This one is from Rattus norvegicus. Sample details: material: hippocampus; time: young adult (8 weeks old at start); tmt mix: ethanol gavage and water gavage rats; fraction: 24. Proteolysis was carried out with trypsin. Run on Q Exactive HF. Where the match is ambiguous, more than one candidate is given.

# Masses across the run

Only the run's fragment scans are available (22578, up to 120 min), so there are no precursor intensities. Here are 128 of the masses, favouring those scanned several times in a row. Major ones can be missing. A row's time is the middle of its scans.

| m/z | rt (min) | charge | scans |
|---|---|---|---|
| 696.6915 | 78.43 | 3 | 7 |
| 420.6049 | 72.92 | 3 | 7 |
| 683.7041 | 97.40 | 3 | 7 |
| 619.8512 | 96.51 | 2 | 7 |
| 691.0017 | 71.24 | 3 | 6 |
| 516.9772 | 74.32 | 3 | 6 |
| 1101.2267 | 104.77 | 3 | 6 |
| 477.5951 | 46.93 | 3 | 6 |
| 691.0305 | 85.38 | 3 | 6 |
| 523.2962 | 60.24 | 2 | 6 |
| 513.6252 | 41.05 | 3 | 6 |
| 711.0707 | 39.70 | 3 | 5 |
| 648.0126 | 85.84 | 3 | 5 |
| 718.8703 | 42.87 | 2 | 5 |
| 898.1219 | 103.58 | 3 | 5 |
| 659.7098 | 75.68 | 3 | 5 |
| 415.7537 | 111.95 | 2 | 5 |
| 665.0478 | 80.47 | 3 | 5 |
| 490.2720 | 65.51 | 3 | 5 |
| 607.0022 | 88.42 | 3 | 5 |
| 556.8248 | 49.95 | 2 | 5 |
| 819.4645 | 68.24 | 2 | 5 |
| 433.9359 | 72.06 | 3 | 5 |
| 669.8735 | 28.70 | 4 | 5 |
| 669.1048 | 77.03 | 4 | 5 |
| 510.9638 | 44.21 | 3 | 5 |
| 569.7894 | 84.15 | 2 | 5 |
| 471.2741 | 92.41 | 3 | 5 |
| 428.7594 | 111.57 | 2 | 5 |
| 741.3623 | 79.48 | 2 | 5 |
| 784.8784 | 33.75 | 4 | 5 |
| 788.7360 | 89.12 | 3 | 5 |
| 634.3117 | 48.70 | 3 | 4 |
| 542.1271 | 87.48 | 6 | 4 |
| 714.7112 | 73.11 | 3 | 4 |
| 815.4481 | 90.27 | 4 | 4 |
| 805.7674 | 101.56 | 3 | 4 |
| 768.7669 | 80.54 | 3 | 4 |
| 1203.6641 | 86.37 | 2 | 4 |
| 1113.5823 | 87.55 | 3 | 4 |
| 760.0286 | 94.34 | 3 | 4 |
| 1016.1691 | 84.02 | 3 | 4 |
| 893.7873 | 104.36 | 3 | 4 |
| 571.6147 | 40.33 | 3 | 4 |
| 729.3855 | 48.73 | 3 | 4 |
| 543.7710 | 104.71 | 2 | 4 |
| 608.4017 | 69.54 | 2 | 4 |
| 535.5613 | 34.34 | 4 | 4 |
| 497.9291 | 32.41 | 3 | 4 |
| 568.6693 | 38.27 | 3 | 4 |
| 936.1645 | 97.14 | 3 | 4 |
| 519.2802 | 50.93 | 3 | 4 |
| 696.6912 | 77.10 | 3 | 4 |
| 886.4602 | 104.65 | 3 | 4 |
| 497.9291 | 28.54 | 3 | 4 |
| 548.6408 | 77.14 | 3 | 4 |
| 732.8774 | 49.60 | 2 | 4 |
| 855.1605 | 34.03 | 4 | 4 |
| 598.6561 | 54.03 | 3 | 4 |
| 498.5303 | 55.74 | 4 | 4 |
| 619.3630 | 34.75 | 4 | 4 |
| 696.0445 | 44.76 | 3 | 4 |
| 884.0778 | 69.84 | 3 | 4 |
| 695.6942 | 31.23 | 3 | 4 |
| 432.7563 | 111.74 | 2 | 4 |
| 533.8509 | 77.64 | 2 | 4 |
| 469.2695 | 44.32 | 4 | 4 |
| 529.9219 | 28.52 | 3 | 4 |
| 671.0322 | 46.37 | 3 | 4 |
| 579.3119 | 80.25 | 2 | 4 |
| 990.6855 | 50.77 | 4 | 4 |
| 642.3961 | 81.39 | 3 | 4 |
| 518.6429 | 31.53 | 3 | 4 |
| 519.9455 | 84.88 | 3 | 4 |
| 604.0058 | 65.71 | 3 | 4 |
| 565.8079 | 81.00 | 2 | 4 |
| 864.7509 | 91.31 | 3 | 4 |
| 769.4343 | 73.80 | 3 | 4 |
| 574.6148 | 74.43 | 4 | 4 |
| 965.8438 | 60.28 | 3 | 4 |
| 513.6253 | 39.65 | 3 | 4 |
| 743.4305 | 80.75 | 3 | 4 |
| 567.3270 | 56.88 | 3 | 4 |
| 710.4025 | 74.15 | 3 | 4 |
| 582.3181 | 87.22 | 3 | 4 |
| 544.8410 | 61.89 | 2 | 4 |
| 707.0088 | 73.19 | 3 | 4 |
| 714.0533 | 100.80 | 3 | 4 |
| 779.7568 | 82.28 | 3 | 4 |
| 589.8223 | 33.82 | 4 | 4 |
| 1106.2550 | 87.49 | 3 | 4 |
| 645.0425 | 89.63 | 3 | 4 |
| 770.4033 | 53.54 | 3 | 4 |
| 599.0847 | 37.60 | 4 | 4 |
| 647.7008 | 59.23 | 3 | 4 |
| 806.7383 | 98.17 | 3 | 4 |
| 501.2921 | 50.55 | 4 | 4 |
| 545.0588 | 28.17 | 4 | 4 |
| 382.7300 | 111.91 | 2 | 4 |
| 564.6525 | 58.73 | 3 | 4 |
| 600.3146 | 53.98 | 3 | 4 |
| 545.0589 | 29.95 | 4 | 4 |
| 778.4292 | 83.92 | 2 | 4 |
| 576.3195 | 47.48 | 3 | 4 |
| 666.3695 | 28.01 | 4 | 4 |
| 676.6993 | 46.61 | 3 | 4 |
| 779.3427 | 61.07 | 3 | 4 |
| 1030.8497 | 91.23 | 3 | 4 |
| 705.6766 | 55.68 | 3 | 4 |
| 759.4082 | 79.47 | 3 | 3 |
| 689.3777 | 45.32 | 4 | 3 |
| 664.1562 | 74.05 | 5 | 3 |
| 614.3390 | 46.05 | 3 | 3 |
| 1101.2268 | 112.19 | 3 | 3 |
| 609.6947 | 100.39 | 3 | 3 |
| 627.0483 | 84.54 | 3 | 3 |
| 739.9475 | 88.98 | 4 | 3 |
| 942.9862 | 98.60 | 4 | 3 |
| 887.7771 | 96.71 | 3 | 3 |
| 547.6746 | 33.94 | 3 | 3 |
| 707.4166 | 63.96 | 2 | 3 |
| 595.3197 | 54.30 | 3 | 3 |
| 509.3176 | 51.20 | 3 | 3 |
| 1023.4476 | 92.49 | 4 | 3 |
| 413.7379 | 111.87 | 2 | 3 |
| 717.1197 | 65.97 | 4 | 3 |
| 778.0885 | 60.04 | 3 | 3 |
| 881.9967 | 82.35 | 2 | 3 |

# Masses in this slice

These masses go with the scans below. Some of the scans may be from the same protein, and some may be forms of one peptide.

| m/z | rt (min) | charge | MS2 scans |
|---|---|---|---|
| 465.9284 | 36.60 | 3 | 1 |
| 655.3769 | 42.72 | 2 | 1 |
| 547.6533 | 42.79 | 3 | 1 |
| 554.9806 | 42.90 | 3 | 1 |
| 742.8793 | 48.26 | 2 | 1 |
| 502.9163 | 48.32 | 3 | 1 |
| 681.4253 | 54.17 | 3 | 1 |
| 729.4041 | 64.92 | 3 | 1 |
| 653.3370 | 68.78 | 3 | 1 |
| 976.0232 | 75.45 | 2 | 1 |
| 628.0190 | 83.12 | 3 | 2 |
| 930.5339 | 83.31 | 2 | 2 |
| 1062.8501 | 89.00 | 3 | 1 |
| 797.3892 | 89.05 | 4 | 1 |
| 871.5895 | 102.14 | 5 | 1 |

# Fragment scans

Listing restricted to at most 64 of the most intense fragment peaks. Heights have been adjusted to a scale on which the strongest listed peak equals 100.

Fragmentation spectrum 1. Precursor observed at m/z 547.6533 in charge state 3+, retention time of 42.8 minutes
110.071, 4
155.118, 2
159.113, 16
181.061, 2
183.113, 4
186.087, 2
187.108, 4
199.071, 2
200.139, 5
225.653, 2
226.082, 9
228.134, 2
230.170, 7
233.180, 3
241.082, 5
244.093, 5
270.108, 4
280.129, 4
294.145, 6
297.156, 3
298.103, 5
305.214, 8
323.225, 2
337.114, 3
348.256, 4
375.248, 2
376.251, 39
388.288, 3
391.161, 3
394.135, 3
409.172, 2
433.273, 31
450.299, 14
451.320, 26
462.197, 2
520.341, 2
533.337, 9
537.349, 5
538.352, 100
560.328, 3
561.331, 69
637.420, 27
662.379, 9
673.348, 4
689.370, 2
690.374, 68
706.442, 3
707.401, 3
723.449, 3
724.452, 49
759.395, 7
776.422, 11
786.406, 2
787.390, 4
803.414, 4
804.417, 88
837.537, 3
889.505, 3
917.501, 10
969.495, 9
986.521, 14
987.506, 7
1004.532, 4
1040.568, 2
Peak identities:
- 159.113: internal-SV-CO
- 186.087: internal-GQ
- 187.108: internal-SV
- 200.139: internal-NI-CO
- 226.082: internal-EN-H2O
- 228.134: internal-NI
- 244.093: internal-EN
- 305.214: intact tag
- 348.256: a1+
- 376.251: b1+
- 433.273: b2+
- 451.320: y1+
- 520.341: y2-H2O+
- 533.337: a3+
- 538.352: y2+
- 561.331: b3+
- 637.420: y3+
- 662.379: a4+
- 673.348: b4-NH3+
- 690.374: b4+
- 706.442: y4-H2O+
- 724.452: y4+
- 776.422: a5+
- 786.406: b5-H2O+
- 787.390: b5-NH3+
- 804.417: b5+
- 837.537: y5+
- 889.505: a6+
- 917.501: b6+
- 986.521: b7-H2O+
- 987.506: b7-NH3+
- 1004.532: b7+
Peptide call: [TMTpro]-AGQENISVSK[TMTpro] - 0.99
From: Sodium/potassium-transporting ATPase subunit alpha-2 (Atp1a2, P06686)

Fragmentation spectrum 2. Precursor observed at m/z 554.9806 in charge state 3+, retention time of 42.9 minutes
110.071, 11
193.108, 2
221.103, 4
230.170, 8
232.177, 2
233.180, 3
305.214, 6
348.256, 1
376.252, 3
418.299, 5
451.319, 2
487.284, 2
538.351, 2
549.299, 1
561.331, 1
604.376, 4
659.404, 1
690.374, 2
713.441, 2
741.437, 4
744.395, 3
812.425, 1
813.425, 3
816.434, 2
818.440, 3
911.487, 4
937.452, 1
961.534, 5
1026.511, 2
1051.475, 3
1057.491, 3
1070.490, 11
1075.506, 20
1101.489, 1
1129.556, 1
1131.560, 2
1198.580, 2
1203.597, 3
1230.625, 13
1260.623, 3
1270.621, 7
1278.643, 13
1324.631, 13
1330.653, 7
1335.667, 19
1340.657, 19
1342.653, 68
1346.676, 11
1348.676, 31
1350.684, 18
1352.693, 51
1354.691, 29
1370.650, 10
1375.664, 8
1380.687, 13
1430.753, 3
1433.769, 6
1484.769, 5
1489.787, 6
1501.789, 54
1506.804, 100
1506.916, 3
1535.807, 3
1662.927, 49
Peak identities: no ion series assigned
Peptide call: not identified

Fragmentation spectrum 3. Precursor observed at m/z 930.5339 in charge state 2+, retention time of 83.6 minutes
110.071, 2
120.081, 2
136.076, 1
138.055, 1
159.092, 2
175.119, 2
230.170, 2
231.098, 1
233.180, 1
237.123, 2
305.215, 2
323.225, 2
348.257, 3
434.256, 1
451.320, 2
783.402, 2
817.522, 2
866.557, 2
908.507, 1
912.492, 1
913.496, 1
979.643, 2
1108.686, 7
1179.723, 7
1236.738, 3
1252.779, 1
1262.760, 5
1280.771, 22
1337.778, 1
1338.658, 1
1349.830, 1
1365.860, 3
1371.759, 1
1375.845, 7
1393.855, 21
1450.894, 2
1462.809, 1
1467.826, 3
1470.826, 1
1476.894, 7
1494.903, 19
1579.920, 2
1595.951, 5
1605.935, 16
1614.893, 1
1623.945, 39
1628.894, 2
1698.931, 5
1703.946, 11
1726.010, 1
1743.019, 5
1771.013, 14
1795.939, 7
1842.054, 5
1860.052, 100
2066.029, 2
Peak identities:
- 120.081: immonium F
- 231.098: internal-TE
- 237.123: y2+
- 305.215: intact tag
- 434.256: b1+
- 866.557: b2+
- 979.643: b3+
- 1108.686: b4+
- 1179.723: b5+
- 1252.779: a6+
- 1262.760: b6-H2O+
- 1280.771: b6+
- 1365.860: a7+
- 1375.845: b7-H2O+
- 1393.855: b7+
- 1476.894: b8-H2O+
- 1494.903: b8+
- 1595.951: a9+
- 1605.935: b9-H2O+
- 1623.945: b9+
- 1743.019: a10+
- 1771.013: b10+
- 1860.052: precursor+
Peptide call: [TMTpro]-EK[TMTpro]LEATITEFA - 0.99
From: Thioredoxin (Txn, P11232)

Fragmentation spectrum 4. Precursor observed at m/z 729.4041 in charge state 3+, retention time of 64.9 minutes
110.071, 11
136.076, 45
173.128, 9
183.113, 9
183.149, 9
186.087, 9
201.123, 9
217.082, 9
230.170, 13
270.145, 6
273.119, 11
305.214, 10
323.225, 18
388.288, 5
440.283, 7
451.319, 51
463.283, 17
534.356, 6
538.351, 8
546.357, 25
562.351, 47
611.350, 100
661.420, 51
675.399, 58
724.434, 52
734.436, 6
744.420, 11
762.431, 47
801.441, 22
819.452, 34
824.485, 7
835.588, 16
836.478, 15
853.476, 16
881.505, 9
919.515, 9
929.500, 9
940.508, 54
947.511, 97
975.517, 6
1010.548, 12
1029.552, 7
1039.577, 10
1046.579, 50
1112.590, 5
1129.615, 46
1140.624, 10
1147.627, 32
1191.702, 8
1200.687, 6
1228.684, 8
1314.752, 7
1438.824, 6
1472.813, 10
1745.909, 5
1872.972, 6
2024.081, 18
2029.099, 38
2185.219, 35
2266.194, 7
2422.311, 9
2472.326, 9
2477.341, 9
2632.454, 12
Peak identities:
- 173.128: internal-VT-CO
- 183.113: internal-VT-H2O
- 186.087: internal-GQ
- 201.123: internal-VT
- 217.082: internal-ES
- 273.119: internal-SGQ
- 305.214: intact tag
- 451.319: y1+
- 546.357: b2+
- 611.350: y2+
- 675.399: b3+
- 724.434: y3+
- 734.436: a4+
- 744.420: b4-H2O+
- 762.431: b4+
- 801.441: b5-H2O+
- 819.452: b5+
- 853.476: y4+
- 919.515: a6+
- 929.500: b6-H2O+
- 940.508: y5+
- 947.511: b6+
- 1029.552: b7-NH3+
- 1039.577: y6+
- 1046.579: b7+
- 1129.615: b8-H2O+
- 1140.624: y7+
- 1147.627: b8+
- 1228.684: b9-H2O+
Peptide call: [TMTpro]-LQESGQVTVSELC[Carbamidomethyl]K[TMTpro] - 0.99
From: E3 UFM1-protein ligase 1 (Ufl1, B2GV24)

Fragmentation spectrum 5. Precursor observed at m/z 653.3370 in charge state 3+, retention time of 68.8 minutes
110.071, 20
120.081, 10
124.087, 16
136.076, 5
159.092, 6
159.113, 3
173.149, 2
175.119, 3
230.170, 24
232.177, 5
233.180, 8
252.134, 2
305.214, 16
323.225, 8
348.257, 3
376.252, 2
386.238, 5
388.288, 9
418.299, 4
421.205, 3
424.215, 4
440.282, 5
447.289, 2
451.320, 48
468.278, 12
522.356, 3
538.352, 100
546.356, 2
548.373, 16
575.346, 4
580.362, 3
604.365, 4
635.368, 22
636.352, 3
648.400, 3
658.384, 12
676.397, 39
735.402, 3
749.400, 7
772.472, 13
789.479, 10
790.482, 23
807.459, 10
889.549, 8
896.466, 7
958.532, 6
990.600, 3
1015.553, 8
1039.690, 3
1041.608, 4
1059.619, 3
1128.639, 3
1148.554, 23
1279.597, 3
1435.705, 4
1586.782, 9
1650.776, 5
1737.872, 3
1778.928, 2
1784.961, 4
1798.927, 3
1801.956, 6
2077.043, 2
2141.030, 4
Peak identities: no ion series assigned
Peptide call: not identified

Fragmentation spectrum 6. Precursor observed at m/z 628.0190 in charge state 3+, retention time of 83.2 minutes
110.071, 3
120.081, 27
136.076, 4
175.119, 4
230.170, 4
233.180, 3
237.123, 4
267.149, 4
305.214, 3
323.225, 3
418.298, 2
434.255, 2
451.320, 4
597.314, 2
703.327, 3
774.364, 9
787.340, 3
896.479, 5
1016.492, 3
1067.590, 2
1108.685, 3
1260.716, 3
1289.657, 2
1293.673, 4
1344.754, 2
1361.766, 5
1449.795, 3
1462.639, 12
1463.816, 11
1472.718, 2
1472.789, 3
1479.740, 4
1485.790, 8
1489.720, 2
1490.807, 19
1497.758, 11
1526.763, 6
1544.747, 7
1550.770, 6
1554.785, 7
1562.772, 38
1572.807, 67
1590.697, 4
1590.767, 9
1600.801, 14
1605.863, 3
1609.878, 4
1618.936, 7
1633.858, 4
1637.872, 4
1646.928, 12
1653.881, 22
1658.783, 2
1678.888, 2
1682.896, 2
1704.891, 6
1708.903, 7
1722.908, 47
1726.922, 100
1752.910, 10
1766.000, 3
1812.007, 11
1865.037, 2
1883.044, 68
Peak identities:
- 120.081: immonium F
- 237.123: y2+
- 305.214: intact tag
- 434.255: b1+
- 703.327: y6+
- 774.364: y7+
- 1016.492: y9+
- 1108.685: b4+
Peptide call: [TMTpro]-EK[TMTpro]LEATITEFA, carrying a sodium ion in place of a proton (+21.982 Da) at an undetermined site - 0.40 / another sequence or form - 0.60
From: Thioredoxin (Txn, P11232), if the peptide is right

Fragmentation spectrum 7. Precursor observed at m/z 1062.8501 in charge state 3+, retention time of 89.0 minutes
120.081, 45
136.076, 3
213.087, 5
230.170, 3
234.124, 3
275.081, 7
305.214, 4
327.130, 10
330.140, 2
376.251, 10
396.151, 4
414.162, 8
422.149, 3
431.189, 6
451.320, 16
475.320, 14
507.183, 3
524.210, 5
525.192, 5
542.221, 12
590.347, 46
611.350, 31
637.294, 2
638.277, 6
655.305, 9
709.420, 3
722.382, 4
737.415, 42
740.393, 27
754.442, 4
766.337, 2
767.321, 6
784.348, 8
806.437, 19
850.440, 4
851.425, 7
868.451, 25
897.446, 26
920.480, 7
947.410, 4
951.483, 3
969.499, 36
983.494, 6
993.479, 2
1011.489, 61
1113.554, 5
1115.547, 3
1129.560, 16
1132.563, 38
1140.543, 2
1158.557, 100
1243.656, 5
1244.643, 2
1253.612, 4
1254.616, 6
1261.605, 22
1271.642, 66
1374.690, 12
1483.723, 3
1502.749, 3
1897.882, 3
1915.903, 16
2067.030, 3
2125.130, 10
Peak identities:
- 120.081: immonium F
- 136.076: immonium Y
- 213.087: internal-PD
- 275.081: internal-C[Carbamidomethyl]N
- 305.214: intact tag
- 327.130: internal-PDN
- 330.140: internal-NSQ
- 376.251: b1+
- 414.162: internal-PDNS
- 422.149: internal-FC[Carbamidomethyl]N
- 451.320: y1+
- 475.320: b2+
- 542.221: internal-PDNSQ
- 590.347: b3+
- 611.350: y2+
- 655.305: internal-PDNSQL
- 709.420: a4+
- 722.382: y3-H2O+
- 737.415: b4+
- 740.393: y3+
- 850.440: y4-H2O+
- 851.425: y4-NH3+
- 868.451: y4+
- 897.446: b5+
- 951.483: y5-H2O+
- 969.499: y5+
- 983.494: a6+
- 993.479: b6-H2O+
- 1011.489: b6+
- 1132.563: y6+
- 1140.543: b7-H2O+
- 1158.557: b7+
- 1254.616: b8-NH3+
- 1261.605: y7+
- 1271.642: b8+
- 1374.690: y8+
- 1483.723: b10+
- 1502.749: y9+
- 1897.882: y13-H2O+
- 1915.903: y13+
Peptide call: [TMTpro]-AVDFC[Carbamidomethyl]NFIPDNSQLEYTQEC[Carbamidomethyl]K[TMTpro] - 0.99
From: Regulator of MON1-CCZ1 complex (Rmc1, Q5PPI8)

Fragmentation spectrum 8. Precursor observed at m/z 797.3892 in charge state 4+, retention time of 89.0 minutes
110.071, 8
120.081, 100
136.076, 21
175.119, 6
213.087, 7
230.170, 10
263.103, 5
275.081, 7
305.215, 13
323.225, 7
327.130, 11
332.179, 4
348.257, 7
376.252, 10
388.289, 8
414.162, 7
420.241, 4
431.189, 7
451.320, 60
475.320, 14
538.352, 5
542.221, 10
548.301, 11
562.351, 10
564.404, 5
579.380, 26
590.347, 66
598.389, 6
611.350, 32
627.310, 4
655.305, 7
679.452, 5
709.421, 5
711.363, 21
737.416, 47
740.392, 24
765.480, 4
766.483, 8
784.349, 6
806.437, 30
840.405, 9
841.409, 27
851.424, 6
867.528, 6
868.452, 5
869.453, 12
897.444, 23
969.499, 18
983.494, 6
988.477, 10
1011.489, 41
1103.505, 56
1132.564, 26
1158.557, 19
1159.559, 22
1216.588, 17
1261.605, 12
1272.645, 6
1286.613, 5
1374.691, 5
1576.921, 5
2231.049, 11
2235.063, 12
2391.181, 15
Same neutral mass as scan 7, at another charge and at about the same time. Shared peaks include that scan's y1+, y2+, y3+, y4+, y5+, y6+, y7+ and y8+.
Peak identities:
- 120.081: immonium F
- 136.076: immonium Y
- 213.087: internal-PD
- 263.103: internal-DF
- 275.081: internal-C[Carbamidomethyl]N
- 305.215: intact tag
- 327.130: internal-PDN
- 348.257: a1+
- 376.252: b1+
- 414.162: internal-PDNS
- 451.320: y1+
- 475.320: b2+
- 542.221: internal-PDNSQ
- 562.351: a3+
- 590.347: b3+
- 611.350: y2+
- 655.305: internal-PDNSQL
- 709.421: a4+
- 737.416: b4+
- 740.392: y3+
- 851.424: y4-NH3+
- 868.452: y4+
- 869.453: a5+
- 897.444: b5+
- 969.499: y5+
- 983.494: a6+
- 1011.489: b6+
- 1132.564: y6+
- 1158.557: b7+
- 1159.559: b7+ isotope
- 1261.605: y7+
- 1374.691: y8+
Peptide call: [TMTpro]-AVDFC[Carbamidomethyl]NFIPDNSQLEYTQEC[Carbamidomethyl]K[TMTpro] - 0.99
From: Regulator of MON1-CCZ1 complex (Rmc1, Q5PPI8)
Probable co-eluting peptide: [TMTpro]-DAGYEFDIC[Carbamidomethyl]FTSVQK[TMTpro], charge 3, m/z 796.74; its peaks: b3+ 548.301, y2+ 579.380, b4+ 711.363, y4+ 765.480, b5+ 840.405

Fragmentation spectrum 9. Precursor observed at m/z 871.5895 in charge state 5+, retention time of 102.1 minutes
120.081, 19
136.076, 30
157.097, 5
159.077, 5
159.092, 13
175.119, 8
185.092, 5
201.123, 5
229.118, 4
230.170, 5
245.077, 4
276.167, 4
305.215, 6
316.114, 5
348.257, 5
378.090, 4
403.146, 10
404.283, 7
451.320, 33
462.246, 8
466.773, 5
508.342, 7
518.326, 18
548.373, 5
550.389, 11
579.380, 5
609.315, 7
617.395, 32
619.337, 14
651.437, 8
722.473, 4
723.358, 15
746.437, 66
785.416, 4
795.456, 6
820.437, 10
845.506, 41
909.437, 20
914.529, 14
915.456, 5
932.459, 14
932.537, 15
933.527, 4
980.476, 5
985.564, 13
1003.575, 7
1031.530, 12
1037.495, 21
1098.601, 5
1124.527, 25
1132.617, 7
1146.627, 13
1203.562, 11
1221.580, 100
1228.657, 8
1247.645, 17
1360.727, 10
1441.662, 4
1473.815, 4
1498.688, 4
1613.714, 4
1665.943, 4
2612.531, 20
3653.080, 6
Peak identities:
- 120.081: immonium F
- 136.076: immonium Y
- 157.097: internal-PS-CO
- 159.077: internal-SA
- 159.092: immonium W
- 175.119: y1+
- 185.092: internal-PS
- 201.123: internal-VE-CO
- 229.118: internal-VE
- 245.077: internal-ED
- 276.167: y2+
- 305.215: intact tag
- 316.114: internal-AED
- 378.090: internal-C[Carbamidomethyl]C[Carbamidomethyl]G
- 403.146: internal-SAED
- 404.283: b1+
- 462.246: y3+
- 518.326: b2+
- 609.315: y4+
- 617.395: b3+
- 723.358: y5+
- 746.437: b4+
- 845.506: b5+
- 909.437: y6+
- 914.529: b6-H2O+
- 932.537: b6+
- 980.476: y7+
- 985.564: b7-H2O+
- 1003.575: b7+
- 1037.495: y8+
- 1124.527: y9+
- 1132.617: b8+
- 1203.562: y10-H2O+
- 1221.580: y10+
- 1247.645: b9+
- 1360.727: b10+
- 1441.662: y12+
- 1473.815: b11+
- 1498.688: y13+
Peptide call: [TMTpro]-VNVEVSAEDLLTC[Carbamidomethyl]C[Carbamidomethyl]GIQC[Carbamidomethyl]GDGC[Carbamidomethyl]NGGYPSGAWNFWTR - 0.99
From: Cathepsin B (Ctsb, P00787)

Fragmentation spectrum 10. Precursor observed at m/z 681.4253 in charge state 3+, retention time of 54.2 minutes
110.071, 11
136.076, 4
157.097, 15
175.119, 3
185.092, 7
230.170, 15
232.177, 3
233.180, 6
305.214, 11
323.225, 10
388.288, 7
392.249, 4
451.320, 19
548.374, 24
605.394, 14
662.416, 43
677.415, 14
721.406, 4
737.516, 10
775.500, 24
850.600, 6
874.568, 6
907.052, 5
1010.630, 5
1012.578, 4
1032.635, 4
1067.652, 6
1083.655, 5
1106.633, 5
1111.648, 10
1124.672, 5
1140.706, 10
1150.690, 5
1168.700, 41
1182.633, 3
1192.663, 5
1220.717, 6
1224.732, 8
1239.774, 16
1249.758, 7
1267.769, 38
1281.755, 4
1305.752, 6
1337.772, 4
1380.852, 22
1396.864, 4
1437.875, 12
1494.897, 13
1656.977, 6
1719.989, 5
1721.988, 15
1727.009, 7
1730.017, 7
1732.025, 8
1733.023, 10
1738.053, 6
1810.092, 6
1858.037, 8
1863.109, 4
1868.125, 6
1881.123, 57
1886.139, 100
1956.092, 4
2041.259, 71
Peak identities:
- 305.214: intact tag
- 451.320: y1+
- 548.374: y2+
- 605.394: y3+
- 662.416: y4+
- 737.516: b1+
- 775.500: y5+
- 850.600: b2+
- 874.568: y6+
- 1010.630: b3+
- 1032.635: y8+
- 1067.652: b4+
- 1140.706: a5+
- 1150.690: b5-H2O+
- 1168.700: b5+
- 1192.663: y9+
- 1239.774: a6+
- 1249.758: b6-H2O+
- 1267.769: b6+
- 1305.752: y10+
- 1380.852: b7+
- 1437.875: b8+
- 1494.897: b9+
Peptide call: [TMTpro]-K[TMTpro]LC[Carbamidomethyl]GTVLGGPK[TMTpro] - 0.99
From: a variant or close relative of Cathepsin B (Ctsb, P00787)

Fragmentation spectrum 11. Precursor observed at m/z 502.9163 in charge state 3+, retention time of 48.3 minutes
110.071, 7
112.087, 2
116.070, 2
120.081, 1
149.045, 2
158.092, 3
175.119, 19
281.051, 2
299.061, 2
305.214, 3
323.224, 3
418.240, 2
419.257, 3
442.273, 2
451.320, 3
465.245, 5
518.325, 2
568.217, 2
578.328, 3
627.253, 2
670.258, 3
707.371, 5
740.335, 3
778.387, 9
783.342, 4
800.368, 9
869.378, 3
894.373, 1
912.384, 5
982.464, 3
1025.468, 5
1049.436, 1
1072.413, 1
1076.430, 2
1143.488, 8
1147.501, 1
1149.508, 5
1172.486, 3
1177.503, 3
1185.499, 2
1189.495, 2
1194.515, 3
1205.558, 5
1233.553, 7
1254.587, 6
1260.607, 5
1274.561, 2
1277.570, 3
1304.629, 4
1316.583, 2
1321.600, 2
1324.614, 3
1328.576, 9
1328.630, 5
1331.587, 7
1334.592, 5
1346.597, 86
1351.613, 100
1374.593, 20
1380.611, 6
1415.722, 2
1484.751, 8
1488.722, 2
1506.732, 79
Peak identities:
- 112.087: immonium R-NH3
- 158.092: y1-NH3+
- 175.119: y1+
- 305.214: intact tag
- 418.240: y4+
- 465.245: b1+
- 578.328: b2+
- 778.387: y7+
- 912.384: y8-NH3+
- 1025.468: y9-NH3+
- 1205.558: a8+
- 1233.553: b8+
- 1506.732: precursor+
Peptide call: [TMTpro]-C[Carbamidomethyl]IELSC[Carbamidomethyl]GSVR, carrying a sodium ion in place of a proton (+21.982 Da) at an undetermined site - 0.40 / another sequence or form - 0.60
From: Sodium/potassium-transporting ATPase subunit alpha-2 (Atp1a2, P06686), if the peptide is right

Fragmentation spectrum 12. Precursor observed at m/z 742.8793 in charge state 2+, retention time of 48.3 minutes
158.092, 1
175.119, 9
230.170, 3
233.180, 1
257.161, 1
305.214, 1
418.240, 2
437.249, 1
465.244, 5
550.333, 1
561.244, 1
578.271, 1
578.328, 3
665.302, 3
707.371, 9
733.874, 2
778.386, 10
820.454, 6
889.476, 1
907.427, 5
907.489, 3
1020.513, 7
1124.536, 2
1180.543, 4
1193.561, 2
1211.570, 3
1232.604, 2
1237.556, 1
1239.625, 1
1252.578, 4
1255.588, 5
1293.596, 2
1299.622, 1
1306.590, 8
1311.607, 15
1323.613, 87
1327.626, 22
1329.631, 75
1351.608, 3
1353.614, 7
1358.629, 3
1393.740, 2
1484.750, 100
Peak identities:
- 158.092: y1-NH3+
- 175.119: y1+
- 257.161: y2-NH3+
- 305.214: intact tag
- 418.240: y4+
- 437.249: a1+
- 465.244: b1+
- 550.333: a2+
- 561.244: y5-NH3+
- 578.271: y5+
- 578.328: b2+
- 665.302: y6+
- 707.371: b3+
- 733.874: precursor-H2O++
- 778.386: y7+
- 820.454: b4+
- 889.476: b5-H2O+
- 907.427: y8+
- 907.489: b5+
- 1020.513: y9+
- 1124.536: b7+
- 1193.561: b8-H2O+
- 1211.570: b8+
- 1484.750: precursor+
Peptide call: [TMTpro]-C[Carbamidomethyl]IELSC[Carbamidomethyl]GSVR - 0.99
From: Sodium/potassium-transporting ATPase subunit alpha-2 (Atp1a2, P06686)

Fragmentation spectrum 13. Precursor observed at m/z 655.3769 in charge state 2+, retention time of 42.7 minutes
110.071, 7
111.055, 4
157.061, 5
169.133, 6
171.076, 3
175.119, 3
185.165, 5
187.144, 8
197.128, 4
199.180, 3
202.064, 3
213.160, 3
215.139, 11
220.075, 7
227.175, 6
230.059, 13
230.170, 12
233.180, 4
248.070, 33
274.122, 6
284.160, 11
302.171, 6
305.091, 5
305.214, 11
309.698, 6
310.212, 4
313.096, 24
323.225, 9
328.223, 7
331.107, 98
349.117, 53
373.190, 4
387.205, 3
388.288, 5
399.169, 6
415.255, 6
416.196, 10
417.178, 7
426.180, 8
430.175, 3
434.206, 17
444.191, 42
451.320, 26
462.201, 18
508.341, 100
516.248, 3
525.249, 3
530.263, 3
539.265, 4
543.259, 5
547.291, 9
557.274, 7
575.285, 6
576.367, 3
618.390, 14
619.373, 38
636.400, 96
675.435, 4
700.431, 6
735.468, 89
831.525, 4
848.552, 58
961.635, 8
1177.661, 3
Peak identities:
- 185.165: internal-LV-CO
- 187.144: internal-TI-CO
- 197.128: internal-TI-H2O
- 199.180: internal-IL-CO
- 213.160: internal-LV
- 215.139: internal-TI
- 220.075: a2+
- 227.175: internal-IL
- 230.059: b2-H2O+
- 248.070: b2+
- 284.160: internal-STI-H2O
- 302.171: internal-STI
- 305.214: intact tag
- 310.212: internal-TIL-H2O
- 328.223: internal-TIL
- 331.107: b3-H2O+
- 349.117: b3+
- 415.255: internal-STIL
- 434.206: a4+
- 444.191: b4-H2O+
- 451.320: y1+
- 462.201: b4+
- 508.341: y2+
- 547.291: a5+
- 557.274: b5-H2O+
- 575.285: b5+
- 618.390: y3-H2O+
- 619.373: y3-NH3+
- 636.400: y3+
- 735.468: y4+
- 831.525: y5-NH3+
- 848.552: y5+
- 961.635: y6+
Peptide call: C[Carbamidomethyl]STILVQGK[TMTpro] - 0.99
From: Sodium/potassium-transporting ATPase subunit alpha-2 (Atp1a2, P06686)

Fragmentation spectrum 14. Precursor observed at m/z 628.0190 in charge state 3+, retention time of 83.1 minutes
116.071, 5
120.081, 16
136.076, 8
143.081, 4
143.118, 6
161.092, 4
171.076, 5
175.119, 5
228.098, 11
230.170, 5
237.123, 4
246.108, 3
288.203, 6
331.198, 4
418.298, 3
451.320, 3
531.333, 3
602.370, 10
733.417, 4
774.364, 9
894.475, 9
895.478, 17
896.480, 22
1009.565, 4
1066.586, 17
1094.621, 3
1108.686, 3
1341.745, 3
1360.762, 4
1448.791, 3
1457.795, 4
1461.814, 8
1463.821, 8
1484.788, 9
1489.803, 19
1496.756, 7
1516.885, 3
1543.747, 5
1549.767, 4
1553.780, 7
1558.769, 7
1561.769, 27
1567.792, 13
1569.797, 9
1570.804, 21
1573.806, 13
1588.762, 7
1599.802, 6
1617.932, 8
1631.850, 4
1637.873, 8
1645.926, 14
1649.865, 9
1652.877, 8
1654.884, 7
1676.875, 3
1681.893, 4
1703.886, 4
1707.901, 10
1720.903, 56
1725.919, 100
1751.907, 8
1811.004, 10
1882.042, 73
Peak identities: no ion series assigned
Peptide call: none found

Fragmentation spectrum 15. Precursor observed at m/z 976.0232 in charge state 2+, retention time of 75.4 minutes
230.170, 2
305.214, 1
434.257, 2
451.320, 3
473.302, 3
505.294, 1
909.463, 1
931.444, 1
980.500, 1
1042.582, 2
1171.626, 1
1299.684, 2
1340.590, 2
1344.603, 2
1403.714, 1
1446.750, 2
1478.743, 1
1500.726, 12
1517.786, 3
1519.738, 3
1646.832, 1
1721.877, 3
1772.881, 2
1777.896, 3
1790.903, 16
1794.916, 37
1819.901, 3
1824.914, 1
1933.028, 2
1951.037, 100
Peak identities:
- 305.214: intact tag
- 434.257: b1+
- 451.320: y1+
- 505.294: b2+
- 909.463: b5+
- 980.500: b6+
- 1042.582: y8+
- 1171.626: y9+
- 1299.684: y10+
- 1446.750: y11+
- 1500.726: b12+
- 1517.786: y12+
- 1951.037: precursor+
Peptide call: [TMTpro]-EAFQEALAAAGDK[TMTpro] with a sodium ion in place of a proton (+21.982 Da) (unlocalised) - 0.40 / another sequence or form - 0.60
From: Thioredoxin (Txn, P11232), if the peptide is right

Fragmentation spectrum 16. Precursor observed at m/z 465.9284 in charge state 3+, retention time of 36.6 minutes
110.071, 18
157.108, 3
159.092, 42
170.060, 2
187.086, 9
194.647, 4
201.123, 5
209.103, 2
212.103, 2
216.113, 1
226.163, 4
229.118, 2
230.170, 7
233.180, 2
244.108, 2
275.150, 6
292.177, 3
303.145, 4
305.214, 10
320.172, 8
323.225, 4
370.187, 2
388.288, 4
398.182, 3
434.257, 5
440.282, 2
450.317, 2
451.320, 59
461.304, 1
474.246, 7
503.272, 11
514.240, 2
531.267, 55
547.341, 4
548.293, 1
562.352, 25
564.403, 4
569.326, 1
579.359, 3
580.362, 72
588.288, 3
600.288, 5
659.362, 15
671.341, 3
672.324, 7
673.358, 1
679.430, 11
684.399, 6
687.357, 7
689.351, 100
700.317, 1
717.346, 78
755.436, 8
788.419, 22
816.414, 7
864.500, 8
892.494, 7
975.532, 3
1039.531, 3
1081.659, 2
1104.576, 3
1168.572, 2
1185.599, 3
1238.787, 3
Peak identities:
- 159.092: immonium W
- 201.123: internal-VE-CO
- 212.103: internal-PGG
- 216.113: internal-GW-CO
- 226.163: y1++
- 229.118: internal-VE
- 244.108: internal-GW
- 292.177: a2+
- 303.145: b2-NH3+
- 305.214: intact tag
- 320.172: b2+
- 398.182: internal-PGGW
- 451.320: y1+
- 474.246: b4+
- 503.272: a5+
- 514.240: b5-NH3+
- 531.267: b5+
- 562.352: y2-H2O+
- 580.362: y2+
- 679.430: y3+
- 689.351: a6+
- 700.317: b6-NH3+
- 717.346: b6+
- 788.419: a7+
- 816.414: b7+
Peptide call: RYPGGWVEK[TMTpro] - 0.99
From: Sodium/potassium-transporting ATPase subunit alpha-2 (Atp1a2, P06686)

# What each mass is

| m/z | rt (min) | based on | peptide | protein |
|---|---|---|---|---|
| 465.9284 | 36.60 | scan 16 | RYPGGWVEK[TMTpro] | Atp1a2 |
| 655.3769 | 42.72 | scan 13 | C[Carbamidomethyl]STILVQGK[TMTpro] | Atp1a2 |
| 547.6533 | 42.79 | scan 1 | [TMTpro]-AGQENISVSK[TMTpro] | Atp1a2 |
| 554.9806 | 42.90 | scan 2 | unknown | - |
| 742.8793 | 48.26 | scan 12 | [TMTpro]-C[Carbamidomethyl]IELSC[Carbamidomethyl]GSVR | Atp1a2 |
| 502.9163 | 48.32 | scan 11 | [TMTpro]-C[Carbamidomethyl]IELSC[Carbamidomethyl]GSVR + a sodium ion in place of a proton (+21.982 Da) (site open) (only a guess) | Atp1a2, if the peptide is right |
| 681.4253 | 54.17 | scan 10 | [TMTpro]-K[TMTpro]LC[Carbamidomethyl]GTVLGGPK[TMTpro] | a variant or close relative of Ctsb |
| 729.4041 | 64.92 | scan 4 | [TMTpro]-LQESGQVTVSELC[Carbamidomethyl]K[TMTpro] | Ufl1 |
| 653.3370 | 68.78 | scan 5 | unknown | - |
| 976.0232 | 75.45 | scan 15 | [TMTpro]-EAFQEALAAAGDK[TMTpro] with a sodium ion in place of a proton (+21.982 Da); the site is not settled (only a guess) | Txn, if the peptide is right |
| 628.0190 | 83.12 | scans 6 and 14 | [TMTpro]-EK[TMTpro]LEATITEFA + a sodium ion in place of a proton (+21.982 Da) (site open) (only a guess) | Txn, if the peptide is right |
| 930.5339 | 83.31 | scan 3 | [TMTpro]-EK[TMTpro]LEATITEFA | Txn |
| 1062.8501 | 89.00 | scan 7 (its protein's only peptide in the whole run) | [TMTpro]-AVDFC[Carbamidomethyl]NFIPDNSQLEYTQEC[Carbamidomethyl]K[TMTpro] | Rmc1 (rests on one peptide) |
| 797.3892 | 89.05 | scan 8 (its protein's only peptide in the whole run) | [TMTpro]-AVDFC[Carbamidomethyl]NFIPDNSQLEYTQEC[Carbamidomethyl]K[TMTpro] | Rmc1 (rests on one peptide) |
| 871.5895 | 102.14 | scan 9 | [TMTpro]-VNVEVSAEDLLTC[Carbamidomethyl]C[Carbamidomethyl]GIQC[Carbamidomethyl]GDGC[Carbamidomethyl]NGGYPSGAWNFWTR | Ctsb |

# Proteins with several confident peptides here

- Scans 1, 12, 13 and 16: 4 peptides of Sodium/potassium-transporting ATPase subunit alpha-2 (Atp1a2, P06686). These scans cover residues 433-442, 457-466, 515-523 and 1008-1016 of its 1020 residues. Scan 11 may belong here too.
- Scans 9 and 10: 2 peptides of Cathepsin B (Ctsb, P00787) or of its close relatives.